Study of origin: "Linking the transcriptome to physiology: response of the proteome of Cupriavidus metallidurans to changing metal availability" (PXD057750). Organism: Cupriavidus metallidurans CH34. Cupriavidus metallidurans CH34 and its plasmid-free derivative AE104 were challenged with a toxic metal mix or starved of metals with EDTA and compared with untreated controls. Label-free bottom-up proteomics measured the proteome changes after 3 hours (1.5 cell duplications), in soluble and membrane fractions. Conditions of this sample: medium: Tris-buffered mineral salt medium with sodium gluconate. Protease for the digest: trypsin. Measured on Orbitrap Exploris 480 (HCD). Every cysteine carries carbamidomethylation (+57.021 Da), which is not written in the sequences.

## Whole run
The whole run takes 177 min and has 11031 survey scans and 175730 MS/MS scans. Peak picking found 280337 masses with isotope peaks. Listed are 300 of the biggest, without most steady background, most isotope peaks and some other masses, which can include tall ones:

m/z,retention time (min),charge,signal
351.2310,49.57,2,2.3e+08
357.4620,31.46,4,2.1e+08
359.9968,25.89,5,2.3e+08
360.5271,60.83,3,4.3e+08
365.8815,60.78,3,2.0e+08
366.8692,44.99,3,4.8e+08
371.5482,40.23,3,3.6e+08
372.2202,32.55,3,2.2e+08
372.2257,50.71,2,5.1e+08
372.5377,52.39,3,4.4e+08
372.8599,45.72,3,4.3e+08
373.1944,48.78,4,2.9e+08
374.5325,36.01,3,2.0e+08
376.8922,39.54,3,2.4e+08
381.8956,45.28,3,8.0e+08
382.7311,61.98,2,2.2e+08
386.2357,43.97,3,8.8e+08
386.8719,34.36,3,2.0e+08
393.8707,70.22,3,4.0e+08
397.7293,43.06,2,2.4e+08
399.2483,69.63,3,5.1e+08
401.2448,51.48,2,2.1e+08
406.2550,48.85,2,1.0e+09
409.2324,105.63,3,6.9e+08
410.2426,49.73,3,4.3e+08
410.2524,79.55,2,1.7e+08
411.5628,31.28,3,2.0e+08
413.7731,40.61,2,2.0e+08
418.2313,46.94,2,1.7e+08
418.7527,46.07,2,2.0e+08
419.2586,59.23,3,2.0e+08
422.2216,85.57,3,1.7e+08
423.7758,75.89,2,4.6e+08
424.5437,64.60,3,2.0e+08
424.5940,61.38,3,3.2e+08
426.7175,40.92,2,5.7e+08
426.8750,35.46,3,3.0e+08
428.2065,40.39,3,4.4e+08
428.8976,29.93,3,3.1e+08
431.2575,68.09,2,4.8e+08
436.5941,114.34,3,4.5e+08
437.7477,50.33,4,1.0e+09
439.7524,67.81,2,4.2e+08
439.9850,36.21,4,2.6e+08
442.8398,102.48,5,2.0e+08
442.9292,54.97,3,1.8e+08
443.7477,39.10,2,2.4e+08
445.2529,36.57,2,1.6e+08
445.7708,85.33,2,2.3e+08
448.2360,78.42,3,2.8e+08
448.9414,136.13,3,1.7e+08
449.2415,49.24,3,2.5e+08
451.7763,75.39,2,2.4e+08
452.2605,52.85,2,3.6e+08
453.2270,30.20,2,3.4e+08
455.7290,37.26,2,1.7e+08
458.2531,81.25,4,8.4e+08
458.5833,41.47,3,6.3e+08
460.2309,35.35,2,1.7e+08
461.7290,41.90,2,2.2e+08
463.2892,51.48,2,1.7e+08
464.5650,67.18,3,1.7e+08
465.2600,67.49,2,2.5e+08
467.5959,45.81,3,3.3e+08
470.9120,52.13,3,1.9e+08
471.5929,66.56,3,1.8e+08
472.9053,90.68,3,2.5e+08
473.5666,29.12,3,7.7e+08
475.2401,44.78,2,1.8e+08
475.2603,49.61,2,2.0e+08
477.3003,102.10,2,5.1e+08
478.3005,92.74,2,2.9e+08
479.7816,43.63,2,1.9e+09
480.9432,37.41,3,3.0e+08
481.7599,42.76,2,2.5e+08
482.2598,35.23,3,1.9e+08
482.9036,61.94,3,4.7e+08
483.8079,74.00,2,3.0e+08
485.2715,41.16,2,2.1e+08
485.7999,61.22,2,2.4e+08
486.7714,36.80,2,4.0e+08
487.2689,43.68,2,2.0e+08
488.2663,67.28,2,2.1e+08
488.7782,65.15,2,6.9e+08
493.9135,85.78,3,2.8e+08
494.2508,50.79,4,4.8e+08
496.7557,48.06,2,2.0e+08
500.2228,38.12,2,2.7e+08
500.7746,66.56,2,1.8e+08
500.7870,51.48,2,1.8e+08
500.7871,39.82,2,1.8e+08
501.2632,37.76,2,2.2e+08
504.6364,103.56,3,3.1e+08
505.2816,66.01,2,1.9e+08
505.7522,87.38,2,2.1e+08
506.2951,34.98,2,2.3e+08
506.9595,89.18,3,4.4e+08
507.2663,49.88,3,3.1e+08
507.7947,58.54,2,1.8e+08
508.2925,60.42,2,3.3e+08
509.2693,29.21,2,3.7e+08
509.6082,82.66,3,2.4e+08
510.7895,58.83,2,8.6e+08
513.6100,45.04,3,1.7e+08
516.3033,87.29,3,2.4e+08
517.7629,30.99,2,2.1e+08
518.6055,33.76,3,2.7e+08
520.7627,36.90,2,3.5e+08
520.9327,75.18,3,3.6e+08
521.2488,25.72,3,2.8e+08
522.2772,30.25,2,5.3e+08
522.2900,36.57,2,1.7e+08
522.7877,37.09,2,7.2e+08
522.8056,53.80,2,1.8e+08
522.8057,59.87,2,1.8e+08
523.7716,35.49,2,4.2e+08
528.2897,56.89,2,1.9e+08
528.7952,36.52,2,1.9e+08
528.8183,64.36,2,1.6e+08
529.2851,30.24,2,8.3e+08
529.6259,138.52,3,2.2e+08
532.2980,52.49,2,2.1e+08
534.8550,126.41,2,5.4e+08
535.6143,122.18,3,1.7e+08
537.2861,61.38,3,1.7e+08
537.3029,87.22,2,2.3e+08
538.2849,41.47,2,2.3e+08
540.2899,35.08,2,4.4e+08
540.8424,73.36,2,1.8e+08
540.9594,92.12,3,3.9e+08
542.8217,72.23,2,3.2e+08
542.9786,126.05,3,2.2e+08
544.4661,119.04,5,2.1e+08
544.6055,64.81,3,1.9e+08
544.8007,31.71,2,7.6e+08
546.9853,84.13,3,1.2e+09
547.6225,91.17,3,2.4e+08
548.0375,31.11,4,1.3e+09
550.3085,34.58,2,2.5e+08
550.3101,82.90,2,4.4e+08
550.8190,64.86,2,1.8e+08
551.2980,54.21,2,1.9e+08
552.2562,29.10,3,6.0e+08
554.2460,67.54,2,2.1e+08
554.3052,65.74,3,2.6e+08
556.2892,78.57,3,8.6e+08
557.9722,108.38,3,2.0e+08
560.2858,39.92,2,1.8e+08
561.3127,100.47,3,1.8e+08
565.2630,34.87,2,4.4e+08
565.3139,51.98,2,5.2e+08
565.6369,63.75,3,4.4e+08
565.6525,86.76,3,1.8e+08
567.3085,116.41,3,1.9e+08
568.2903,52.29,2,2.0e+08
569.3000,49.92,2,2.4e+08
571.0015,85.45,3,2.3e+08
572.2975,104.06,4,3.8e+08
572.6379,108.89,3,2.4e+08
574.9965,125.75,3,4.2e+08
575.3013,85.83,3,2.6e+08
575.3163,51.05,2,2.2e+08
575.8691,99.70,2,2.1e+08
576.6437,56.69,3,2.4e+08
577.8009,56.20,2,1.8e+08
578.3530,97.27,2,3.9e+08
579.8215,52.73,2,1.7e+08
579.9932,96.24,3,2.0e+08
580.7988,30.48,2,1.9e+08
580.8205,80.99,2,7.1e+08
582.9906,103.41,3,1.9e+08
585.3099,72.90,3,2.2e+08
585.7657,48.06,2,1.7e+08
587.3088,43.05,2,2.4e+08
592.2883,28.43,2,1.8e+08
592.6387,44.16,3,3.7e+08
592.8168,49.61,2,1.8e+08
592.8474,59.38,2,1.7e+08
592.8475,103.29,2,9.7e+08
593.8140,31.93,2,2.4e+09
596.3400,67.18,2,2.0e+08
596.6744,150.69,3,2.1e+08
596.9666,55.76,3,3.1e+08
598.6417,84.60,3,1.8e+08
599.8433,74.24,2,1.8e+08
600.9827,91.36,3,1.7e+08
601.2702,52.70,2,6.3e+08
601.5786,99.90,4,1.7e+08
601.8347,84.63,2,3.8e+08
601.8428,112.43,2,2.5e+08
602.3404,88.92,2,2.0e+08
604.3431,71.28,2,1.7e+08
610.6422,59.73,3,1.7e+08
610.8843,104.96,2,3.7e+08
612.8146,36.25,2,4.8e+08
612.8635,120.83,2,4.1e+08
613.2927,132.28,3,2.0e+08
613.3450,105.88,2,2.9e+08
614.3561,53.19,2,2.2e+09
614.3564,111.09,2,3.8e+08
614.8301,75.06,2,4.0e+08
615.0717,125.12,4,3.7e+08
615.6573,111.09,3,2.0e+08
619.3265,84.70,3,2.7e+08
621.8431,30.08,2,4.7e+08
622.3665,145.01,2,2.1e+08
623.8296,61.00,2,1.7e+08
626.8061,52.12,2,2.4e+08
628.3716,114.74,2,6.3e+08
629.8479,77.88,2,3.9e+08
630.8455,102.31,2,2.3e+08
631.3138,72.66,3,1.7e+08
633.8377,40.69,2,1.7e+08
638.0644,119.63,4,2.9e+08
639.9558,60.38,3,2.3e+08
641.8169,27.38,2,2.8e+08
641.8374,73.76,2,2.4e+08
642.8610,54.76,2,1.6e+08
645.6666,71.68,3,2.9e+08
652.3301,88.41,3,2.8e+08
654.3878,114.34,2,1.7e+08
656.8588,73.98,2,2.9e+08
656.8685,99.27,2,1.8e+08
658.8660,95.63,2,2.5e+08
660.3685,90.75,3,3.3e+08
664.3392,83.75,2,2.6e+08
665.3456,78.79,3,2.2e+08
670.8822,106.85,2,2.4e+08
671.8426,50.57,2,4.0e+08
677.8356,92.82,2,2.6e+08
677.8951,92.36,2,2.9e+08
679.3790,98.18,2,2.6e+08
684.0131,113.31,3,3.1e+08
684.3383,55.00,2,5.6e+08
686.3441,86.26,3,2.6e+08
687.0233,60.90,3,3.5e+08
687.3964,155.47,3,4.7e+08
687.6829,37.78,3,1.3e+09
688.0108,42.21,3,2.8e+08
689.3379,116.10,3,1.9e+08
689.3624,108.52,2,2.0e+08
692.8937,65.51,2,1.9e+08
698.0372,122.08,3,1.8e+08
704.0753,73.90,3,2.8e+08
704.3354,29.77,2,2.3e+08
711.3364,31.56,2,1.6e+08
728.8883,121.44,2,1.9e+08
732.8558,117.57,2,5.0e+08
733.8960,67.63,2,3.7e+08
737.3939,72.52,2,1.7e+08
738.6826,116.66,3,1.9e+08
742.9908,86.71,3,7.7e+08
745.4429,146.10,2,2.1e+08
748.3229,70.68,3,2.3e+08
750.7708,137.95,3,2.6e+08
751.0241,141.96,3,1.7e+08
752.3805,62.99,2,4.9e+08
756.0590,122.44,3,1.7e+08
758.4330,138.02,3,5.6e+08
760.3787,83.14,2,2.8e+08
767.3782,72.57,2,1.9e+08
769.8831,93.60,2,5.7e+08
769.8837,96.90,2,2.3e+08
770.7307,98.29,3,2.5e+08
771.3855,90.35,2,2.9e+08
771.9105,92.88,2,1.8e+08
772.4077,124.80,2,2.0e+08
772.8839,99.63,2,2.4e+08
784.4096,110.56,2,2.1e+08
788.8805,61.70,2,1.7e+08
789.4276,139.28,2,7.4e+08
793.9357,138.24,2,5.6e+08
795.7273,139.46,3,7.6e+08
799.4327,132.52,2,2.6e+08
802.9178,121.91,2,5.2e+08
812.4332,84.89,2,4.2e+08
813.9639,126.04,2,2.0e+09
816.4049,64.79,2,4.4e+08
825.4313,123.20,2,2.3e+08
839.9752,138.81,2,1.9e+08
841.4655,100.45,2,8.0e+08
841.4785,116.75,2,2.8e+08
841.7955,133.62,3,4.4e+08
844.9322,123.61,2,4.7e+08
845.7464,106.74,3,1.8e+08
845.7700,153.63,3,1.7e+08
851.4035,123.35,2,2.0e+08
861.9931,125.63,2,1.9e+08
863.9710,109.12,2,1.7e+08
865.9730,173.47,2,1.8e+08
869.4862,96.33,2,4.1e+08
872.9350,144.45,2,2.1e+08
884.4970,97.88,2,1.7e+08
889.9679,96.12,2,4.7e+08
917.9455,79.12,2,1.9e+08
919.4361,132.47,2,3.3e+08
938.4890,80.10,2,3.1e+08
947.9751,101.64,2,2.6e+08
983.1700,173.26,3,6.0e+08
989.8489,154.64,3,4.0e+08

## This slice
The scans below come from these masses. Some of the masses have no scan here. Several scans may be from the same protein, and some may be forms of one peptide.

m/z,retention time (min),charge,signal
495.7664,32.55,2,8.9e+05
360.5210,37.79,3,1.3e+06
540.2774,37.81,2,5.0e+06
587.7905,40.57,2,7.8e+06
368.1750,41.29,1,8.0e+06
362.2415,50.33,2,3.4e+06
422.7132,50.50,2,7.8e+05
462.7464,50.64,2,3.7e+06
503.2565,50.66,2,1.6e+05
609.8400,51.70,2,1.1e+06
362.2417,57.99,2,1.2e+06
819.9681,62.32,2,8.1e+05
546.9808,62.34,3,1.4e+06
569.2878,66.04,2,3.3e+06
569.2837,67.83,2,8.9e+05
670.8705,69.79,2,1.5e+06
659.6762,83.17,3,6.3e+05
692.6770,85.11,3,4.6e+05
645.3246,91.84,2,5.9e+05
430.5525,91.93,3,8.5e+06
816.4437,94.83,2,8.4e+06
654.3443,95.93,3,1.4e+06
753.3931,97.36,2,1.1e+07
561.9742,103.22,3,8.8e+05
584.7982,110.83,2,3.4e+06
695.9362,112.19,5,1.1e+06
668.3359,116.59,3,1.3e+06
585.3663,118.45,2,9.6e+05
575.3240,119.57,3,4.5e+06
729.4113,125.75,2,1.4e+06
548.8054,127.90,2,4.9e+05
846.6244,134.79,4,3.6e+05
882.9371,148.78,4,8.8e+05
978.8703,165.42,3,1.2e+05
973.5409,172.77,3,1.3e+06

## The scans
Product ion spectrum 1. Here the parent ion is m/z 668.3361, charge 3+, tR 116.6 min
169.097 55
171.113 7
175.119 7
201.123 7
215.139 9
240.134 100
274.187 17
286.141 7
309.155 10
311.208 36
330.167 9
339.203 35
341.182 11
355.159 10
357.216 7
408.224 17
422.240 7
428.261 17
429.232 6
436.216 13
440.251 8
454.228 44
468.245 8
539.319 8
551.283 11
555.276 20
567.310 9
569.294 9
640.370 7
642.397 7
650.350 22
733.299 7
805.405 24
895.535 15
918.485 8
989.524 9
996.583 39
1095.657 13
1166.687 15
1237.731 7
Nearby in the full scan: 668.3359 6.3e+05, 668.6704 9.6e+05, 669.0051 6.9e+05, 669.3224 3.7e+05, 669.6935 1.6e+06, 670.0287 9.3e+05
Best match: LCEAVCPALAISIESDVR (prob. 90%)
From: NADH-quinone oxidoreductase subunit I (nuoI, Q1LPV5)
Ions assigned:
m/z 175.12: y1
m/z 274.19: y2
m/z 805.41: y7
m/z 918.49: y8
m/z 989.52: y9
m/z 733.30: b6

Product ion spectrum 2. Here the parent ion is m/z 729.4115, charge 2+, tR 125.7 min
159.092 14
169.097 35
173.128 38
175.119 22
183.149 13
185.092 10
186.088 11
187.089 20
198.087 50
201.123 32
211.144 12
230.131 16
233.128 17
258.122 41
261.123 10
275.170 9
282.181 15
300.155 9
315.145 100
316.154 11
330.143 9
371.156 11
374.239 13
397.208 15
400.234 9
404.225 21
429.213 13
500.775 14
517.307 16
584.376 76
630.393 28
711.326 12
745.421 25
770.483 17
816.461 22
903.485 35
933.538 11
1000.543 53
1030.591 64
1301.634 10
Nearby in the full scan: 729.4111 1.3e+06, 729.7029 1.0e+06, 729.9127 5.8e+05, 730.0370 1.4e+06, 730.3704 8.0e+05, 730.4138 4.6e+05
Best match: AWGLPYSVPLVGAK (prob. 99%)
From: Acyl-CoA synthetase (AMP-forming)/AMP-acid ligase II (Rmet_1863, Q1LM84)
Ions assigned:
m/z 275.17: y3
m/z 374.24: y4
m/z 584.38: y6
m/z 770.48: y8
m/z 933.54: y9
m/z 1030.59: y10
m/z 258.12: b2
m/z 315.15: b3
m/z 201.12: y2-NH3
m/z 230.13: a2
m/z 183.15: internal LP-CO
m/z 211.14: internal LP
m/z 233.13: internal PY-CO
m/z 261.12: internal PY
m/z 159.09: imm W

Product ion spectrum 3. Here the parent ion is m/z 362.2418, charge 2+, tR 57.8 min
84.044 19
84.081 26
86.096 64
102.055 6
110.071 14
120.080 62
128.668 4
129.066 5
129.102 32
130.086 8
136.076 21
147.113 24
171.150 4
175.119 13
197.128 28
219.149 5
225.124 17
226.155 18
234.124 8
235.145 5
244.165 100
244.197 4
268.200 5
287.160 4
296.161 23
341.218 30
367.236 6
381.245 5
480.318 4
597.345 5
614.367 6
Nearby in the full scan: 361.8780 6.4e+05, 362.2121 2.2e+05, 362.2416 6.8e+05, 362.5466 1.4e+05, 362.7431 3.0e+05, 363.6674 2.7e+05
Best match: LVLPGPK (prob. 70%)
From: Acyl-CoA synthetase (AMP-forming)/AMP-acid ligase II (Rmet_1863, Q1LM84), if the peptide is right
Ions assigned:
m/z 147.11: y1
m/z 244.17: y2
m/z 480.32: b5
m/z 129.10: y1-H2O
m/z 130.09: y1-NH3
m/z 226.16: y2-H2O
m/z 367.24: internal VLPG
m/z 84.08: imm K-NH3
m/z 86.10: imm L/I

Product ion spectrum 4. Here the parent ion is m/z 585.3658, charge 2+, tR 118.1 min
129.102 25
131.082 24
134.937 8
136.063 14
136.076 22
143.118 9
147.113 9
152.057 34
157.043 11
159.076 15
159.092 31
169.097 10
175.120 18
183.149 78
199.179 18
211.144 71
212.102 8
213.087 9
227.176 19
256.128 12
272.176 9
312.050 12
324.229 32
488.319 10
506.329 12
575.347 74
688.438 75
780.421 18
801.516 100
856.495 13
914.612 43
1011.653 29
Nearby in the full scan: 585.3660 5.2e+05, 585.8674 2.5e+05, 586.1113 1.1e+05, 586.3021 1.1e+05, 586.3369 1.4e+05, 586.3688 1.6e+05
Best match: SAPLLISSIIR (prob. 99%)
From: Acyl-CoA synthetase (AMP-forming)/AMP-acid ligase II (Rmet_1863, Q1LM84)
Ions assigned:
m/z 175.12: y1
m/z 488.32: y4
m/z 575.35: y5
m/z 688.44: y6
m/z 801.52: y7
m/z 914.61: y8
m/z 1011.65: y9
m/z 506.33: y9++
m/z 159.08: b2
m/z 256.13: b3
m/z 131.08: a2
m/z 169.10: internal AP
m/z 183.15: internal PL-CO
m/z 199.18: internal LL-CO
m/z 211.14: internal PL
m/z 227.18: internal LL
m/z 324.23: internal PLL

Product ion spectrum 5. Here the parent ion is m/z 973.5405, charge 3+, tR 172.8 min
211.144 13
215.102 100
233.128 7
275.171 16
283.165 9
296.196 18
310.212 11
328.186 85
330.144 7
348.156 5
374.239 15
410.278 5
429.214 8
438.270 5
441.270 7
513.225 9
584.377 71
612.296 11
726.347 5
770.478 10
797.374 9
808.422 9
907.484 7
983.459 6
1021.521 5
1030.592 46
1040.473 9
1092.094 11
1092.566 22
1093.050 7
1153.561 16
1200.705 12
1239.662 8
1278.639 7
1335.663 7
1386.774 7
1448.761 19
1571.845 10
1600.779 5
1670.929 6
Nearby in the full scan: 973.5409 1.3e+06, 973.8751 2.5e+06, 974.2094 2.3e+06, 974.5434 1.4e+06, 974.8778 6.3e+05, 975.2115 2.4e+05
Compared with scan 2, this peptide measures about 1460.79 Da heavier. The peaks in common include scan 2's y3, y4, y6, y8 and y10.
Best match: DVILPVVPMFHVNAWGLPYSVPLVGAK (prob. 99%)
From: Acyl-CoA synthetase (AMP-forming)/AMP-acid ligase II (Rmet_1863, Q1LM84)
Ions assigned:
m/z 275.17: y3
m/z 374.24: y4
m/z 584.38: y6
m/z 770.48: y8
m/z 1030.59: y10
m/z 1200.71: y12
m/z 1386.77: y13
m/z 1571.85: y15
m/z 1670.93: y16
m/z 1239.66: y23++
m/z 215.10: b2
m/z 328.19: b3
m/z 441.27: b4
m/z 211.14: internal LP
m/z 296.20: internal PVV
m/z 310.21: internal LPV
m/z 330.14: internal PYS-H2O
m/z 348.16: internal PYS
m/z 438.27: internal PLVGA
m/z 513.23: internal PMFH
m/z 612.30: internal PMFHV

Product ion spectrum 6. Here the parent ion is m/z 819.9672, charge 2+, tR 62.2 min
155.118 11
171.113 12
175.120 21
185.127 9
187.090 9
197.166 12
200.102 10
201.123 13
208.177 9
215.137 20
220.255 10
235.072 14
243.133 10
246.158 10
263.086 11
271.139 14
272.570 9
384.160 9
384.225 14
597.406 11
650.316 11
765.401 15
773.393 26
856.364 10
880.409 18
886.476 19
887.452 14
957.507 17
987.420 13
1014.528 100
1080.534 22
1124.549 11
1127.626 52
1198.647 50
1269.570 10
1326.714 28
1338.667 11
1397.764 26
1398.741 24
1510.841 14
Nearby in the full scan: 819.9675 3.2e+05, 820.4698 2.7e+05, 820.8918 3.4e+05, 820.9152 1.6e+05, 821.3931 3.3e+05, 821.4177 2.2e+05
Best match: KLAQALGALGVQQGER (prob. 99%)
From: Acyl-CoA synthetase (AMP-forming)/AMP-acid ligase II (Rmet_1863, Q1LM84)
Ions assigned:
m/z 175.12: y1
m/z 773.39: y7
m/z 886.48: y8
m/z 957.51: y9
m/z 1014.53: y10
m/z 1127.63: y11
m/z 1198.65: y12
m/z 1326.71: y13
m/z 1397.76: y14
m/z 1510.84: y15
m/z 171.11: internal LG
m/z 185.13: internal LA
m/z 200.10: internal AQ
m/z 271.14: internal AQA
m/z 384.23: internal LAQA

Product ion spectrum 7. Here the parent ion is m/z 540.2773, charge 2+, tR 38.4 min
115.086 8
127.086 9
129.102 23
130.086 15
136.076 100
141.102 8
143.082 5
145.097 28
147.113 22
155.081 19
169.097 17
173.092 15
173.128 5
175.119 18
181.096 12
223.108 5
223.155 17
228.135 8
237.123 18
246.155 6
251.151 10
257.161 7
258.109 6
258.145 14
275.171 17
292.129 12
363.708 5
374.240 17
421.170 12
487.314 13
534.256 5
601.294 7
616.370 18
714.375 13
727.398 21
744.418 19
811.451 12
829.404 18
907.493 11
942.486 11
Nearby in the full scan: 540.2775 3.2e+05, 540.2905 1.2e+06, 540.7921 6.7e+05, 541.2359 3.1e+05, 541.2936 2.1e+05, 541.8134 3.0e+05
Best match: HLDLPEEAR (prob. 99%)
From: Acyl-CoA synthetase (AMP-forming)/AMP-acid ligase II (Rmet_1863, Q1LM84)
Ions assigned:
m/z 175.12: y1
m/z 246.16: y2
m/z 601.29: y5
m/z 714.38: y6
m/z 829.40: y7
m/z 942.49: y8
m/z 251.15: b2
m/z 223.16: a2

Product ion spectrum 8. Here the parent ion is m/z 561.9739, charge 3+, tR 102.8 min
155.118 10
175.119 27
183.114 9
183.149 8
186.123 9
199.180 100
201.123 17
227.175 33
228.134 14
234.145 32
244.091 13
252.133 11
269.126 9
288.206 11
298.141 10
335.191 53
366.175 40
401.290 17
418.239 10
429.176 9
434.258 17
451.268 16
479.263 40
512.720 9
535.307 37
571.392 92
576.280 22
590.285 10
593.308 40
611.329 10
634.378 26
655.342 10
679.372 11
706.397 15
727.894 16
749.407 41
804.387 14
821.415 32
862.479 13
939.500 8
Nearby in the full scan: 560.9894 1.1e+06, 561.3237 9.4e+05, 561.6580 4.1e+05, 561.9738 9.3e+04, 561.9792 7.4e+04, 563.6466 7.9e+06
Best match: no peptide assigned

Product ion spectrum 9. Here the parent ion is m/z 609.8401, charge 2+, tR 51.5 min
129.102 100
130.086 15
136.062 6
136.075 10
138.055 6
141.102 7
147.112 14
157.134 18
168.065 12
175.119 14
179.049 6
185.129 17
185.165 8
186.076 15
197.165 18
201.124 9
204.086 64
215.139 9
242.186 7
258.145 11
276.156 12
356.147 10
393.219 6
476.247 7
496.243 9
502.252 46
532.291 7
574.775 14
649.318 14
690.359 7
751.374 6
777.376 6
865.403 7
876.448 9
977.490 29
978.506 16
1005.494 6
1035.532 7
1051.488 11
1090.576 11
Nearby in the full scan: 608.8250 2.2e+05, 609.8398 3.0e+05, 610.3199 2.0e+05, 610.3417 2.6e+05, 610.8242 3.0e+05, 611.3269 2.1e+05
Best match: KITVQFPEEK (prob. 99%)
From: NADH-quinone oxidoreductase subunit I (nuoI, Q1LPV5)
Ions assigned:
m/z 147.11: y1
m/z 276.16: y2
m/z 502.25: y4
m/z 649.32: y5
m/z 777.38: y6
m/z 876.45: y7
m/z 977.49: y8
m/z 1090.58: y9
m/z 242.19: b2
m/z 129.10: y1-H2O
m/z 130.09: y1-NH3
m/z 258.15: y2-H2O
m/z 356.15: internal PEE
m/z 476.25: internal TVQF

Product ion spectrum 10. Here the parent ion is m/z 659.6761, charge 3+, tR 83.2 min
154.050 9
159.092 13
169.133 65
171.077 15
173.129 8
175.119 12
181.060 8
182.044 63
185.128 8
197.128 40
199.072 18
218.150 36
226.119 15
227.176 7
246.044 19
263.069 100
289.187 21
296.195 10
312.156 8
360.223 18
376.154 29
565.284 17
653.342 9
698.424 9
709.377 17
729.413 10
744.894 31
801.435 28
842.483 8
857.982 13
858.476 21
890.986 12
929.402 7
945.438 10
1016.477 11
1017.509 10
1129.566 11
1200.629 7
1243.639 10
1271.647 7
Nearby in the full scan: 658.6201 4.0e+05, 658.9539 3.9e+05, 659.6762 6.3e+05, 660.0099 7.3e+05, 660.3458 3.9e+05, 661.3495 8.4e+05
Best match: DM(ox)LLAVGDRYEPQIAAAK (prob. 90%)
From: NADH-quinone oxidoreductase subunit I (nuoI, Q1LPV5)
Ions assigned:
m/z 218.15: y2
m/z 289.19: y3
m/z 360.22: y4
m/z 698.42: y7
m/z 709.38: y13++
m/z 744.89: y14++
m/z 801.44: y15++
m/z 857.98: y16++
m/z 263.07: b2
m/z 376.15: b3
m/z 1243.64: y11-H2O
m/z 199.07: b2-CH4SO
m/z 312.16: b3-CH4SO
m/z 185.13: internal LA
m/z 226.12: internal PQ
m/z 227.18: internal LL
m/z 858.48: y16++ M+1

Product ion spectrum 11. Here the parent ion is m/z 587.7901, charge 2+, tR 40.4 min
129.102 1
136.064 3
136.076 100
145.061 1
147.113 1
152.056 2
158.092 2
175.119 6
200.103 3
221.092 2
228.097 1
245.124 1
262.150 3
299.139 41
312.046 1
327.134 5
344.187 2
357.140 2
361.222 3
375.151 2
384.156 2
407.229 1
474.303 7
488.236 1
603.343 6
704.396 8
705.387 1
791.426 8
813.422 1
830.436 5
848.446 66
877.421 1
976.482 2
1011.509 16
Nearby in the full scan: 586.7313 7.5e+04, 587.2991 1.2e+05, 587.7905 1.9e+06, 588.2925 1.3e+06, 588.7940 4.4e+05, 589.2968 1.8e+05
Best match: YYGSTEIVSR (prob. 99%)
From: Acyl-CoA synthetase (AMP-forming)/AMP-acid ligase II (Rmet_1863, Q1LM84)
Ions assigned:
m/z 175.12: y1
m/z 262.15: y2
m/z 361.22: y3
m/z 474.30: y4
m/z 603.34: y5
m/z 704.40: y6
m/z 791.43: y7
m/z 848.45: y8
m/z 1011.51: y9
m/z 327.13: b2
m/z 384.16: b3
m/z 158.09: y1-NH3
m/z 245.12: y2-NH3
m/z 830.44: y8-H2O
m/z 299.14: a2
m/z 145.06: internal GS
m/z 221.09: internal YG
m/z 375.15: internal GSTE
m/z 136.08: imm Y

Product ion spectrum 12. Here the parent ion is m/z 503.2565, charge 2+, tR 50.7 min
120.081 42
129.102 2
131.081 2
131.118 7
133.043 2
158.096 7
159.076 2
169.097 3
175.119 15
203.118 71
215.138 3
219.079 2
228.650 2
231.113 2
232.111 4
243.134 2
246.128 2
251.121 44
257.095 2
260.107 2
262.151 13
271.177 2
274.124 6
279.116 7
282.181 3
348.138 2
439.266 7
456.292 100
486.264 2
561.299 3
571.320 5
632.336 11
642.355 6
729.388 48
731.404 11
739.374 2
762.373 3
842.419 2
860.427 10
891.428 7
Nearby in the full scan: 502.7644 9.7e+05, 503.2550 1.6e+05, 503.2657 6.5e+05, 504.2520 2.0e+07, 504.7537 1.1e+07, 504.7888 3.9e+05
Best match: DM(ox)LLAVGDR (prob. 45%); else IEEFPVDR selected as M+1 (prob. 5%)
More than one sequence is compatible with the scan.
From: NADH-quinone oxidoreductase subunit I (nuoI, Q1LPV5), if the peptide is right
Ions assigned (first sequence):
m/z 175.12: y1
Likely interfering peptide: FMSADPALR, 2+, precursor 504.25. Ions: b2 279.12, y4 456.29, y5 571.32, y6 642.36, y7 729.39, y8 860.43

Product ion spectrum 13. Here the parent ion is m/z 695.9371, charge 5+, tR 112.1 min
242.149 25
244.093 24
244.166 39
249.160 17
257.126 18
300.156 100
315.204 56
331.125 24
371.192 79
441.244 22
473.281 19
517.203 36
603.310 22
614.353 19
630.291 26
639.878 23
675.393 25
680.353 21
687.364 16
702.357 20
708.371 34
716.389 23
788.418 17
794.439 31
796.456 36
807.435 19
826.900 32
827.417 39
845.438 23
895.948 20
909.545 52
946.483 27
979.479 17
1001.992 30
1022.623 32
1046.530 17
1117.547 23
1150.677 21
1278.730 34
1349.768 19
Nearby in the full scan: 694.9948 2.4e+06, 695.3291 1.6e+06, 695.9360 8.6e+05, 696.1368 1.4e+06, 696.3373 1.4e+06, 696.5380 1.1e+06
Best match: SGGEWISSIDVENVAAAHPAVHMAACISAYHPK (prob. 90%)
From: Acyl-CoA synthetase (AMP-forming)/AMP-acid ligase II (Rmet_1863, Q1LM84)
Ions assigned:
m/z 244.17: y2
m/z 702.36: y6
m/z 1117.55: y10
m/z 826.90: y15++
m/z 1001.99: y19++
m/z 331.13: b4
m/z 517.20: b5
m/z 630.29: b6

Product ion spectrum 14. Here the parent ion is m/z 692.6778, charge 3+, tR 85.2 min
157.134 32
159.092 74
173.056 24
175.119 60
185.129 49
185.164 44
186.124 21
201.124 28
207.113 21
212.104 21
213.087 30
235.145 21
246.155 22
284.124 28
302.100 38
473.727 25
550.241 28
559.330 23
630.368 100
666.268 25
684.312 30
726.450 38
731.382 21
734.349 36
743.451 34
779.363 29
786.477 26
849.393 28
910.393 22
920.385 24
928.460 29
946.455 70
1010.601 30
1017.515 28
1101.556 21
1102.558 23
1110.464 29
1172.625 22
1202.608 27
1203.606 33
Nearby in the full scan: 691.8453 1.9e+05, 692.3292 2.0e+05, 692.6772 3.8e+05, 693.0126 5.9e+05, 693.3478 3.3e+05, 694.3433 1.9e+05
Best match: STVLHSYASALPDALGCSAR (prob. 90%)
From: Acyl-CoA synthetase (AMP-forming)/AMP-acid ligase II (Rmet_1863, Q1LM84)
Ions assigned:
m/z 175.12: y1
m/z 246.16: y2
m/z 550.24: y5
m/z 734.35: y7
m/z 849.39: y8
m/z 946.46: b9
m/z 473.73: b9++
m/z 1017.52: b10
m/z 928.46: b9-H2O
m/z 284.12: internal PDA

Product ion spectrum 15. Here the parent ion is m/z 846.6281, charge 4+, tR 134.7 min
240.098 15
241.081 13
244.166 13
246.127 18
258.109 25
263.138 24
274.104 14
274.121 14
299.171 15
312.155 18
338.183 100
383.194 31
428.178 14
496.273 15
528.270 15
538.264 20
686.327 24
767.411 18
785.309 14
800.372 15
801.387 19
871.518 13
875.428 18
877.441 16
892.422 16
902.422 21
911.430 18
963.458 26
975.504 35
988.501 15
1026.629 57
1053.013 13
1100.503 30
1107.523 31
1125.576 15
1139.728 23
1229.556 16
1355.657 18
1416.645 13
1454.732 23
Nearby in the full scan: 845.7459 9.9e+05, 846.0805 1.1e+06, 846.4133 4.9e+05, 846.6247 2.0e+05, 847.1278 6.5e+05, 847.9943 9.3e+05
Best match: CIFCGFCEEACPVDAIVETHILEYHGEK (prob. 90%)
From: NADH-quinone oxidoreductase subunit I (nuoI, Q1LPV5)
Ions assigned:
m/z 875.43: y7
m/z 988.50: y8
m/z 1125.58: y9
m/z 1355.66: y11
m/z 1454.73: y12
m/z 877.44: y15++
m/z 975.50: y17++
m/z 274.12: b2
m/z 785.31: b6
m/z 246.13: a2
m/z 312.16: internal PVD
m/z 383.19: internal PVDA
m/z 496.27: internal PVDAI

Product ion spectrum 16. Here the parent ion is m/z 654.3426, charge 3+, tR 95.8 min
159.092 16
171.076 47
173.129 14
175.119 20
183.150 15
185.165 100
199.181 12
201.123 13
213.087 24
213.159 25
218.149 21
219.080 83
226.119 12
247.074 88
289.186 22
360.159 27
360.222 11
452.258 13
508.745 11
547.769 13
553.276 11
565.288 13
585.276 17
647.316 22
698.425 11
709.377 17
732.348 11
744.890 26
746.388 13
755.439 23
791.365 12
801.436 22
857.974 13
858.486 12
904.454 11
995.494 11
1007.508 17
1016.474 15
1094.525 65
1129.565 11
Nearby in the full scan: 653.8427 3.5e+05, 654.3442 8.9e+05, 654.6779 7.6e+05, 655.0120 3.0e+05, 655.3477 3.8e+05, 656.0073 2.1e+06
Against scan 10, this peptide measures about 16.00 Da lighter. Shared peaks include scan 10's y2, y3, y4, y7, y13++, y14++, y15++ and y16++. Shifted by that mass: scan 10's b2 to 247.07, b3 to 360.16.
Best match: DMLLAVGDRYEPQIAAAK (prob. 90%)
From: NADH-quinone oxidoreductase subunit I (nuoI, Q1LPV5)
Ions assigned:
m/z 218.15: y2
m/z 289.19: y3
m/z 360.22: y4
m/z 698.43: y7
m/z 709.38: y13++
m/z 744.89: y14++
m/z 801.44: y15++
m/z 857.97: y16++
m/z 247.07: b2
m/z 360.16: b3
m/z 201.12: y2-NH3
m/z 219.08: a2

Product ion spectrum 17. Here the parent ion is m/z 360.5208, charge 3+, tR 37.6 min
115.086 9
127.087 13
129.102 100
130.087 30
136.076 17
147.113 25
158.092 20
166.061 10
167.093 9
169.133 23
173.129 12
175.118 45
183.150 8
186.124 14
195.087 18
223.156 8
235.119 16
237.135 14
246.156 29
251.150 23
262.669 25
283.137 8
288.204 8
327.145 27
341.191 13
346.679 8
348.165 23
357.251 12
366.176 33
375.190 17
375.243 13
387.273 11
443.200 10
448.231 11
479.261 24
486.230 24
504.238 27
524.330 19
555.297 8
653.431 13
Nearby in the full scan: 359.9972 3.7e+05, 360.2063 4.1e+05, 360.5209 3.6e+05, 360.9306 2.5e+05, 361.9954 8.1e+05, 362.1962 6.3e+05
The same neutral mass as scan 7, in a different charge state. Recurring here: that scan's b2, y1 and y2.
Best match: HLDLPEEAR (prob. 99%)
From: Acyl-CoA synthetase (AMP-forming)/AMP-acid ligase II (Rmet_1863, Q1LM84)
Ions assigned:
m/z 175.12: y1
m/z 246.16: y2
m/z 504.24: y4
m/z 251.15: b2
m/z 366.18: b3
m/z 479.26: b4
m/z 158.09: y1-NH3
m/z 486.23: y4-H2O
m/z 348.17: b3-H2O
m/z 223.16: a2

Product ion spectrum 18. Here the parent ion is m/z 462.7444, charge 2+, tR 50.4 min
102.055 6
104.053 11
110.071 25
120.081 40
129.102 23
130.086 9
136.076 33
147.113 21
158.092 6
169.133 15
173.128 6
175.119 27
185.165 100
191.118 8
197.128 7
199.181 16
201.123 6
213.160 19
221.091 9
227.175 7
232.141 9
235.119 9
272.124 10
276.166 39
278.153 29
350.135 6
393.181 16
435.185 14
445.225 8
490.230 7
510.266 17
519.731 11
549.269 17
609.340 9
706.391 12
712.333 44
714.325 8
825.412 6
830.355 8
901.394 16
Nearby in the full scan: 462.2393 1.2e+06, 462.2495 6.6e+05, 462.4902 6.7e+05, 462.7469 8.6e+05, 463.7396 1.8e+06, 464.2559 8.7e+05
Best match: VIYGVDMK (prob. 99%)
From: Acyl-CoA synthetase (AMP-forming)/AMP-acid ligase II (Rmet_1863, Q1LM84)
Ions assigned:
m/z 147.11: y1
m/z 278.15: y2
m/z 393.18: y3
m/z 549.27: y5
m/z 712.33: y6
m/z 825.41: y7
m/z 213.16: b2
m/z 129.10: y1-H2O
m/z 130.09: y1-NH3
m/z 185.17: a2
m/z 221.09: internal YG
m/z 272.12: internal GVD
m/z 435.19: internal YGVD
m/z 104.05: imm M
m/z 136.08: imm Y

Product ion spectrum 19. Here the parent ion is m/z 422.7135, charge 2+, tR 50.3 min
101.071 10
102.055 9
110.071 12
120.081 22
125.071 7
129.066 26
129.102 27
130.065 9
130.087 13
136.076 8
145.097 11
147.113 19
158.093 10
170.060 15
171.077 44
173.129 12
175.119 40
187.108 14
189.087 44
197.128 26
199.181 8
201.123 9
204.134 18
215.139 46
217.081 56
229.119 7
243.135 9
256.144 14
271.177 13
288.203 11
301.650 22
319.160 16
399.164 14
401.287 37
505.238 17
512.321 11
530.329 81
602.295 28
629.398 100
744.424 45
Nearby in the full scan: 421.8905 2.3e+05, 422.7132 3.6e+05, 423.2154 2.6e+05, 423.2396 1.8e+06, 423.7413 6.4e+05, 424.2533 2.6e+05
Best match: ELPWDGK (prob. 90%)
From: Acyl-CoA synthetase (AMP-forming)/AMP-acid ligase II (Rmet_1863, Q1LM84)
Ions assigned:
m/z 147.11: y1
m/z 204.13: y2
m/z 319.16: y3
m/z 505.24: y4
m/z 602.30: y5
m/z 301.65: y5++
m/z 243.14: b2
m/z 129.10: y1-H2O
m/z 130.09: y1-NH3
m/z 187.11: y2-NH3
m/z 102.06: a1
m/z 215.14: a2
m/z 399.16: internal PWD
Likely interfering peptide: TDVELLR, 2+, precursor 423.24. Ions: y1 175.12, b2 217.08, y2 288.20, y3 401.29, y4 530.33, y5 629.40, y6 744.42

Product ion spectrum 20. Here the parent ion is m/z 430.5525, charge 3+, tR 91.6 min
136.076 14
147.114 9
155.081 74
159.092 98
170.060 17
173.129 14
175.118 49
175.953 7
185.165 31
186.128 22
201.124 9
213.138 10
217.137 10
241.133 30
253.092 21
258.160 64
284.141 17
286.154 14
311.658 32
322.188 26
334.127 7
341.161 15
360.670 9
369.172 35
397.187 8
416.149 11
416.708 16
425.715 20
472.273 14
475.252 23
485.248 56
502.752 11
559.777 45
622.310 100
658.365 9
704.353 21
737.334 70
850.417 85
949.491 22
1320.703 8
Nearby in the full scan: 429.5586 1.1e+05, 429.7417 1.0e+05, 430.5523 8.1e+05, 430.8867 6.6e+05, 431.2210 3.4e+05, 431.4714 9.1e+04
Best match: GPWVIDHYFR (prob. 99%)
From: Acyl-CoA synthetase (AMP-forming)/AMP-acid ligase II (Rmet_1863, Q1LM84)
Ions assigned:
m/z 175.12: y1
m/z 322.19: y2
m/z 485.25: y3
m/z 622.31: y4
m/z 311.66: y4++
m/z 737.33: y5
m/z 369.17: y5++
m/z 850.42: y6
m/z 425.72: y6++
m/z 949.49: y7
m/z 475.25: y7++
m/z 155.08: b2
m/z 341.16: b3
m/z 416.71: y6-H2O++
m/z 559.78: y8-NH3++
m/z 253.09: internal DH
m/z 258.16: internal WV-CO
m/z 284.14: internal PW
m/z 286.15: internal WV
m/z 136.08: imm Y
m/z 159.09: imm W

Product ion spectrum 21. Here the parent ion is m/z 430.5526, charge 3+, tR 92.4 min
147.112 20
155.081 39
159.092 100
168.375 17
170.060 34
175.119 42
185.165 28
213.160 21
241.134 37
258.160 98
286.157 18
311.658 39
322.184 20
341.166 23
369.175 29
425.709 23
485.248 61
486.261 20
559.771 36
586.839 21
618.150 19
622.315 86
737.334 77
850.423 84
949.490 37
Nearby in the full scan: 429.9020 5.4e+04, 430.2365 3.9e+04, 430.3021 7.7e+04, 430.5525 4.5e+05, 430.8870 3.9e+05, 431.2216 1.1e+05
Same precursor as scan 20. Shared peaks include that scan's y3, y4, y4++, y5, y5++, y6, y6++ and y7.
Best match: GPWVIDHYFR (prob. 99%)
From: Acyl-CoA synthetase (AMP-forming)/AMP-acid ligase II (Rmet_1863, Q1LM84)
Ions assigned:
m/z 175.12: y1
m/z 322.18: y2
m/z 485.25: y3
m/z 622.32: y4
m/z 311.66: y4++
m/z 737.33: y5
m/z 369.18: y5++
m/z 850.42: y6
m/z 425.71: y6++
m/z 949.49: y7
m/z 155.08: b2
m/z 341.17: b3
m/z 559.77: y8-NH3++
m/z 185.17: internal VI-CO
m/z 213.16: internal VI
m/z 258.16: internal WV-CO
m/z 286.16: internal WV
m/z 159.09: imm W

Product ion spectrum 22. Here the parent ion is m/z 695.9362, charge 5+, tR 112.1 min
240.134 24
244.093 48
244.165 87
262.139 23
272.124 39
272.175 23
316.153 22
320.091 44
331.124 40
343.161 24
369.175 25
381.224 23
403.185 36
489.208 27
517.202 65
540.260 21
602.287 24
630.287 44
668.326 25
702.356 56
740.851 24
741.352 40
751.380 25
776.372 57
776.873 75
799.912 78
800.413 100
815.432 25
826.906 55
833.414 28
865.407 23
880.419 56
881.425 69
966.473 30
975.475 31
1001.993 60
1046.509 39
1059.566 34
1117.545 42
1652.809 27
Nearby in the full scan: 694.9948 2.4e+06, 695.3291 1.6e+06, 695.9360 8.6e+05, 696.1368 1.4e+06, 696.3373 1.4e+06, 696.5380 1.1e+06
Same precursor as scan 13 and at about the same time. Recurring here: scan 13's b4, b5, b6, y2, y6, y10, y15++ and y19++.
Best match: SGGEWISSIDVENVAAAHPAVHMAACISAYHPK (prob. 90%)
From: Acyl-CoA synthetase (AMP-forming)/AMP-acid ligase II (Rmet_1863, Q1LM84)
Ions assigned:
m/z 244.17: y2
m/z 381.22: y3
m/z 702.36: y6
m/z 815.43: y7
m/z 975.48: y8
m/z 1046.51: y9
m/z 1117.55: y10
m/z 1652.81: y15
m/z 826.91: y15++
m/z 966.47: y18++
m/z 1001.99: y19++
m/z 668.33: y19+++
m/z 331.12: b4
m/z 517.20: b5
m/z 630.29: b6
m/z 489.21: a5
m/z 244.09: internal GGE
m/z 343.16: internal VEN
m/z 403.19: internal SSID

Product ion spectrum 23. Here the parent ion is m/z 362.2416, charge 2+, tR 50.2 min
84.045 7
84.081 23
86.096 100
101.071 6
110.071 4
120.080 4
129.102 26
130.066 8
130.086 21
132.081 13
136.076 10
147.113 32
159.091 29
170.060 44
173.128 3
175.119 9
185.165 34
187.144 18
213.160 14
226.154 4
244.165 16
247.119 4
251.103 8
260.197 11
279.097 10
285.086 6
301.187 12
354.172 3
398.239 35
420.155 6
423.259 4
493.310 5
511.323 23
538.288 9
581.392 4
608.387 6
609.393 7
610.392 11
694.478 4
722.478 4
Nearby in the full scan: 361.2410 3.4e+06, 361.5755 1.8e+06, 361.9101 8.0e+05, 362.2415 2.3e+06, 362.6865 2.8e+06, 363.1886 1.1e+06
Best match: LVLPGPK (prob. 99%)
From: Acyl-CoA synthetase (AMP-forming)/AMP-acid ligase II (Rmet_1863, Q1LM84)
Ions assigned:
m/z 147.11: y1
m/z 244.17: y2
m/z 301.19: y3
m/z 398.24: y4
m/z 511.32: y5
m/z 610.39: y6
m/z 213.16: b2
m/z 129.10: y1-H2O
m/z 130.09: y1-NH3
m/z 226.15: y2-H2O
m/z 185.17: a2
m/z 84.08: imm K-NH3
m/z 86.10: imm L/I

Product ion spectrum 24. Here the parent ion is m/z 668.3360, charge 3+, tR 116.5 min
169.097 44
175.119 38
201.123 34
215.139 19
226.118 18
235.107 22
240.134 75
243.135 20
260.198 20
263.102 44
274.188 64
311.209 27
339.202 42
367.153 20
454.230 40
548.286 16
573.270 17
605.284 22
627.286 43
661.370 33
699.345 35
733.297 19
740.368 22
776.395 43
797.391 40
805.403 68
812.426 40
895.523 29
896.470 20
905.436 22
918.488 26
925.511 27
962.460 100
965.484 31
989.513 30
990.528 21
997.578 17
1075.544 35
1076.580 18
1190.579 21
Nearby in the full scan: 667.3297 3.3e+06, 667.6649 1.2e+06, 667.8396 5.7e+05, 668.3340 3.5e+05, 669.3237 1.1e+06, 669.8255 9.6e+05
The same precursor as scan 1 and at about the same time. Shared peaks include scan 1's b6, y1, y2, y7, y8 and y9.
Best match: LCEAVCPALAISIESDVR (prob. 90%)
From: NADH-quinone oxidoreductase subunit I (nuoI, Q1LPV5)
Ions assigned:
m/z 175.12: y1
m/z 274.19: y2
m/z 605.28: y5
m/z 805.40: y7
m/z 918.49: y8
m/z 989.51: y9
m/z 573.27: b5
m/z 733.30: b6
Likely interfering peptide: FDLGEDIEMLR, 2+, precursor 669.32. Ions: b2 263.10, y4 548.29, y5 661.37, y6 776.40, y7 905.44, y8 962.46, y9 1075.54

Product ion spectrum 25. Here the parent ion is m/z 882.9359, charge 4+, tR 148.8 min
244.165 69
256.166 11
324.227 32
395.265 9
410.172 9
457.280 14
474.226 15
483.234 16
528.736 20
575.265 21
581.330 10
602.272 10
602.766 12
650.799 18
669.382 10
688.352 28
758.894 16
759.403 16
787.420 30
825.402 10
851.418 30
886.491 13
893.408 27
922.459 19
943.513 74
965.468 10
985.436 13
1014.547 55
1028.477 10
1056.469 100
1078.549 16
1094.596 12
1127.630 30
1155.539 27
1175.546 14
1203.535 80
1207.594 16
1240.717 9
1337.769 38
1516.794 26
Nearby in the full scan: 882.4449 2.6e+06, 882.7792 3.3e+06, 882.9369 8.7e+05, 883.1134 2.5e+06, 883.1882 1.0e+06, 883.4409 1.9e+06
Best match: IVNHADDQYVFFDSTFLPLVEGVAPHCPNVK (prob. 90%)
From: Acyl-CoA synthetase (AMP-forming)/AMP-acid ligase II (Rmet_1863, Q1LM84)
Ions assigned:
m/z 457.28: y4
m/z 851.42: y7
m/z 922.46: y8
m/z 1078.55: y10
m/z 1207.59: y11
m/z 1516.79: y14
m/z 758.89: y14++
m/z 893.41: b8
m/z 1056.47: b9
m/z 528.74: b9++
m/z 1155.54: b10
m/z 1028.48: a9
m/z 324.23: internal LPL
m/z 410.17: internal FFD

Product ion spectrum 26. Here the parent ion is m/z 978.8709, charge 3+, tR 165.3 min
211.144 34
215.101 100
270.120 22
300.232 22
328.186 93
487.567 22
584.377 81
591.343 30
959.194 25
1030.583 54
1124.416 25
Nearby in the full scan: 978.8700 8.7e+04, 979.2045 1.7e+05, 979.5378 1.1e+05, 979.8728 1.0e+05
Compared with scan 5, this peptide measures about 15.99 Da heavier. The peaks in common include that scan's b2, b3, y6 and y10.
Best match: DVILPVVPM(ox)FHVNAWGLPYSVPLVGAK (prob. 60%)
From: Acyl-CoA synthetase (AMP-forming)/AMP-acid ligase II (Rmet_1863, Q1LM84), if the peptide is right
Ions assigned:
m/z 584.38: y6
m/z 1030.58: y10
m/z 215.10: b2
m/z 328.19: b3
m/z 211.14: internal LP

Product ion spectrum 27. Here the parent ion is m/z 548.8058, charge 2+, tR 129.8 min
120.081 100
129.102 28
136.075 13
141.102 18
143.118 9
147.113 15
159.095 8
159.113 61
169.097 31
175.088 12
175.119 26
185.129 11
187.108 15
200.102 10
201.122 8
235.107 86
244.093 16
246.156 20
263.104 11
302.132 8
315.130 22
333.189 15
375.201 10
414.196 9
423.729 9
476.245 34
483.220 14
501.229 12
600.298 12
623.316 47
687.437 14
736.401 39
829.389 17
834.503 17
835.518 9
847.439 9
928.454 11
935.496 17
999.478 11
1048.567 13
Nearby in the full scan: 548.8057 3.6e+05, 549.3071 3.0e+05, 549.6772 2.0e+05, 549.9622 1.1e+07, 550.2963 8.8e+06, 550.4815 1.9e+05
Best match: DFFNSLLLK (prob. 90%)
From: NADH-quinone oxidoreductase subunit I (nuoI, Q1LPV5)
Ions assigned:
m/z 147.11: y1
m/z 687.44: y6
m/z 834.50: y7
m/z 263.10: b2
m/z 129.10: y1-H2O
m/z 235.11: a2
m/z 120.08: imm F

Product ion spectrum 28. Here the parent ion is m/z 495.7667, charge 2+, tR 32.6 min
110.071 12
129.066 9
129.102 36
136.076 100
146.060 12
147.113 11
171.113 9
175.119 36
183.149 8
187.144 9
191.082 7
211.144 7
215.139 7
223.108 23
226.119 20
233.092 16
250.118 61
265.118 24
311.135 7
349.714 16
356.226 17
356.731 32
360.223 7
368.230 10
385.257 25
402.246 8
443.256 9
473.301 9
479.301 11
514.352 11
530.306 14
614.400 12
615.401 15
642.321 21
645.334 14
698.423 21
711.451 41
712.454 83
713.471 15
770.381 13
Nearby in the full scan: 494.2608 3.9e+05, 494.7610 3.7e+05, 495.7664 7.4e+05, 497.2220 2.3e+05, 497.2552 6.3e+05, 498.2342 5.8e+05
Best match: YEPQIAAAK (prob. 99%)
From: NADH-quinone oxidoreductase subunit I (nuoI, Q1LPV5)
Ions assigned:
m/z 147.11: y1
m/z 360.22: y4
m/z 473.30: y5
m/z 698.42: y7
m/z 349.71: y7++
m/z 129.10: y1-H2O
m/z 265.12: a2
m/z 136.08: imm Y

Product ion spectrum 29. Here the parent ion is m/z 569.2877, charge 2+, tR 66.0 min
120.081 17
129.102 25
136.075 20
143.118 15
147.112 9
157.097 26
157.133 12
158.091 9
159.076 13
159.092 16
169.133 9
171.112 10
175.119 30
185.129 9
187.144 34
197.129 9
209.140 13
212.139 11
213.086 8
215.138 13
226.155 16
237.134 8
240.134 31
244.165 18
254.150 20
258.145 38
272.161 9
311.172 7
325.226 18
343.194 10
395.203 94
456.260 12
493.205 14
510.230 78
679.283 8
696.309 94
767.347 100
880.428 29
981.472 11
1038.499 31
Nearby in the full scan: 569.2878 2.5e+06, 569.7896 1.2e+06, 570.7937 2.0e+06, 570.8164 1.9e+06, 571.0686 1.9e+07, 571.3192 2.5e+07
Best match: VGTLAWN(deam)GYR (prob. 99%)
From: Acyl-CoA synthetase (AMP-forming)/AMP-acid ligase II (Rmet_1863, Q1LM84)
Ions assigned:
m/z 175.12: y1
m/z 395.20: y3
m/z 510.23: y4
m/z 696.31: y5
m/z 767.35: y6
m/z 880.43: y7
m/z 981.47: y8
m/z 1038.50: y9
m/z 157.10: b2
m/z 258.15: b3
m/z 158.09: y1-NH3
m/z 493.21: y4-NH3
m/z 679.28: y5-NH3
m/z 240.13: b3-H2O
m/z 129.10: a2
m/z 157.13: internal LA-CO
m/z 159.08: internal GT
m/z 185.13: internal LA
m/z 187.14: internal TL-CO
m/z 197.13: internal TL-H2O
m/z 215.14: internal TL
m/z 254.15: internal GTL-H2O
m/z 272.16: internal GTL
m/z 343.19: internal GTLA
m/z 136.08: imm Y
m/z 159.09: imm W

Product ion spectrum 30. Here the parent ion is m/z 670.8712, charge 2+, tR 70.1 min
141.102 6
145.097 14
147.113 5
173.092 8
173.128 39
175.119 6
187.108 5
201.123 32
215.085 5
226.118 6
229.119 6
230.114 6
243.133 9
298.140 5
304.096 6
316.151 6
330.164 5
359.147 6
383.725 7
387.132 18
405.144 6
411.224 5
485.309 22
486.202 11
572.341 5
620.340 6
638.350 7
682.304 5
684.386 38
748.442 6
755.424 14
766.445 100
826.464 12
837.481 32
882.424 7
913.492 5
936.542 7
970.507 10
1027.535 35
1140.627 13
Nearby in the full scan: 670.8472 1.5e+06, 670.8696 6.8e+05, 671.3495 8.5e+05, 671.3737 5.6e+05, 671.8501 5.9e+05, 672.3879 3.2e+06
Best match: TVIGGSAAPPAMIR (prob. 99%)
From: Acyl-CoA synthetase (AMP-forming)/AMP-acid ligase II (Rmet_1863, Q1LM84)
Ions assigned:
m/z 175.12: y1
m/z 684.39: y6
m/z 755.42: y7
m/z 826.46: y8
m/z 913.49: y9
m/z 970.51: y10
m/z 1027.54: y11
m/z 1140.63: y12
m/z 201.12: b2
m/z 173.13: a2
m/z 230.11: internal SAA

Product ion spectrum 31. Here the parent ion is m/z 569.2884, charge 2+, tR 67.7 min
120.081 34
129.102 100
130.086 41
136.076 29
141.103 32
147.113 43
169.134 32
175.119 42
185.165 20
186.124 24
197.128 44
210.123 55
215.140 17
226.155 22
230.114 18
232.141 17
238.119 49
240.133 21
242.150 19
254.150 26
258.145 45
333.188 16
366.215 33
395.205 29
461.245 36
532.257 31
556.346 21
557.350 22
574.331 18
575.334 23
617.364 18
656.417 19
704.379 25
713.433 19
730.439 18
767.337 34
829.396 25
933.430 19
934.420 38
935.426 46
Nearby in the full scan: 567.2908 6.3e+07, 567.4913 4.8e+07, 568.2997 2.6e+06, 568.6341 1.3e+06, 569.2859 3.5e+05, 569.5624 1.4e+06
Best match: VGTLAWN(deam)GYR (prob. 35%)
From: Acyl-CoA synthetase (AMP-forming)/AMP-acid ligase II (Rmet_1863, Q1LM84), if the peptide is right
Ions assigned:
m/z 175.12: y1
m/z 395.21: y3
m/z 767.34: y6
m/z 258.15: b3
m/z 240.13: b3-H2O
m/z 129.10: a2
m/z 136.08: imm Y

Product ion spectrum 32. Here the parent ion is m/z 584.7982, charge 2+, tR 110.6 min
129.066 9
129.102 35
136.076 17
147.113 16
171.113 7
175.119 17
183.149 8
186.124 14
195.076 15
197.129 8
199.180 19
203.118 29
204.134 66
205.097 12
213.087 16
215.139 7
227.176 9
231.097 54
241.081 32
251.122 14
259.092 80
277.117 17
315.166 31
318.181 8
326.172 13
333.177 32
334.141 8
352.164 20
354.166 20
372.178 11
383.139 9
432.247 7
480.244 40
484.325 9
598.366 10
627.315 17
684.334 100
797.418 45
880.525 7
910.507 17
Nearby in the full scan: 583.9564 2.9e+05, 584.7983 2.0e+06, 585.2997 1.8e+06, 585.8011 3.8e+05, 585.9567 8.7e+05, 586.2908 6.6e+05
Best match: EELLGFFEGK (prob. 99%)
From: Acyl-CoA synthetase (AMP-forming)/AMP-acid ligase II (Rmet_1863, Q1LM84)
Ions assigned:
m/z 147.11: y1
m/z 204.13: y2
m/z 333.18: y3
m/z 480.24: y4
m/z 627.32: y5
m/z 684.33: y6
m/z 797.42: y7
m/z 910.51: y8
m/z 259.09: b2
m/z 372.18: b3
m/z 129.10: y1-H2O
m/z 186.12: y2-H2O
m/z 315.17: y3-H2O
m/z 241.08: b2-H2O
m/z 354.17: b3-H2O
m/z 231.10: a2
m/z 171.11: internal LG
m/z 199.18: internal LL-CO
m/z 205.10: internal GF
m/z 227.18: internal LL
m/z 277.12: internal FE
m/z 318.18: internal LGF
m/z 334.14: internal FEG
m/z 352.16: internal GFF

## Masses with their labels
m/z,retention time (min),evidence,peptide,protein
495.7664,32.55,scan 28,YEPQIAAAK,nuoI
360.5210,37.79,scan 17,HLDLPEEAR,Acyl-CoA synthetase (AMP-forming)/AMP-acid ligase II (Q1LM84)
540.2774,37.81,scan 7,HLDLPEEAR,Acyl-CoA synthetase (AMP-forming)/AMP-acid ligase II (Q1LM84)
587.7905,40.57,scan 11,YYGSTEIVSR,Acyl-CoA synthetase (AMP-forming)/AMP-acid ligase II (Q1LM84)
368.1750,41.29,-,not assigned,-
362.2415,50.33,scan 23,LVLPGPK,Acyl-CoA synthetase (AMP-forming)/AMP-acid ligase II (Q1LM84)
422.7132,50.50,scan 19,ELPWDGK,Acyl-CoA synthetase (AMP-forming)/AMP-acid ligase II (Q1LM84)
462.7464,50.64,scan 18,VIYGVDMK,Acyl-CoA synthetase (AMP-forming)/AMP-acid ligase II (Q1LM84)
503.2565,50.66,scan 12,DM(ox)LLAVGDR (only a guess),"nuoI, if the peptide is right"
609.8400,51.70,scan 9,KITVQFPEEK,nuoI
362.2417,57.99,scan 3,LVLPGPK (uncertain),"Acyl-CoA synthetase (AMP-forming)/AMP-acid ligase II (Q1LM84), if the peptide is right"
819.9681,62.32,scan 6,KLAQALGALGVQQGER,Acyl-CoA synthetase (AMP-forming)/AMP-acid ligase II (Q1LM84)
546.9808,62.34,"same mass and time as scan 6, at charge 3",KLAQALGALGVQQGER,Acyl-CoA synthetase (AMP-forming)/AMP-acid ligase II (Q1LM84)
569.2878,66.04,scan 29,VGTLAWN(deam)GYR,Acyl-CoA synthetase (AMP-forming)/AMP-acid ligase II (Q1LM84)
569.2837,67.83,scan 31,VGTLAWN(deam)GYR (only a guess),"Acyl-CoA synthetase (AMP-forming)/AMP-acid ligase II (Q1LM84), if the peptide is right"
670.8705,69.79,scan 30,TVIGGSAAPPAMIR,Acyl-CoA synthetase (AMP-forming)/AMP-acid ligase II (Q1LM84)
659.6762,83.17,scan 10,DM(ox)LLAVGDRYEPQIAAAK,nuoI
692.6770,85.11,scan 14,STVLHSYASALPDALGCSAR,Acyl-CoA synthetase (AMP-forming)/AMP-acid ligase II (Q1LM84)
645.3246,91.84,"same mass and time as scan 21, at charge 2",GPWVIDHYFR,Acyl-CoA synthetase (AMP-forming)/AMP-acid ligase II (Q1LM84)
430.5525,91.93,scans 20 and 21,GPWVIDHYFR,Acyl-CoA synthetase (AMP-forming)/AMP-acid ligase II (Q1LM84)
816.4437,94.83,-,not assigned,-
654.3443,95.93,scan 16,DMLLAVGDRYEPQIAAAK,nuoI
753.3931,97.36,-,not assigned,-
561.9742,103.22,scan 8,not assigned,-
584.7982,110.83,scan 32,EELLGFFEGK,Acyl-CoA synthetase (AMP-forming)/AMP-acid ligase II (Q1LM84)
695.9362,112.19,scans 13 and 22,SGGEWISSIDVENVAAAHPAVHMAACISAYHPK,Acyl-CoA synthetase (AMP-forming)/AMP-acid ligase II (Q1LM84)
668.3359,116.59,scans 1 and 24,LCEAVCPALAISIESDVR,nuoI
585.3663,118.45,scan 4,SAPLLISSIIR,Acyl-CoA synthetase (AMP-forming)/AMP-acid ligase II (Q1LM84)
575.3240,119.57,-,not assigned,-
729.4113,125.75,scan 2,AWGLPYSVPLVGAK,Acyl-CoA synthetase (AMP-forming)/AMP-acid ligase II (Q1LM84)
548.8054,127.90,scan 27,DFFNSLLLK,nuoI
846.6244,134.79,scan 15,CIFCGFCEEACPVDAIVETHILEYHGEK,nuoI
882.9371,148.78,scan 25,IVNHADDQYVFFDSTFLPLVEGVAPHCPNVK,Acyl-CoA synthetase (AMP-forming)/AMP-acid ligase II (Q1LM84)
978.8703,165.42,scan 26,DVILPVVPM(ox)FHVNAWGLPYSVPLVGAK (uncertain),"Acyl-CoA synthetase (AMP-forming)/AMP-acid ligase II (Q1LM84), if the peptide is right"
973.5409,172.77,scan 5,DVILPVVPMFHVNAWGLPYSVPLVGAK,Acyl-CoA synthetase (AMP-forming)/AMP-acid ligase II (Q1LM84)

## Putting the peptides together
- Scans 1, 9, 10, 15, 16, 24, 27 and 28: 6 peptides of NADH-quinone oxidoreductase subunit I (nuoI, Q1LPV5). These scans cover residues 7-15, 32-41, 69-86, 103-130 and 139-156 of its 163 residues. Scan 12 may belong here too.
- Scans 2, 4, 5, 6, 7, 11, 13, 14, 17, 18, 19, 20, 21, 22, 23, 25, 29, 30 and 32: 16 peptides of Acyl-CoA synthetase (AMP-forming)/AMP-acid ligase II (Rmet_1863, Q1LM84). These scans cover residues 2-12, 17-26, 46-71, 101-131, 196-249, 294-307, 338-346, 356-363, 371-377, 386-395, 432-464 and 484-493 of its 534 residues. Scans 3, 26 and 31 may belong here too.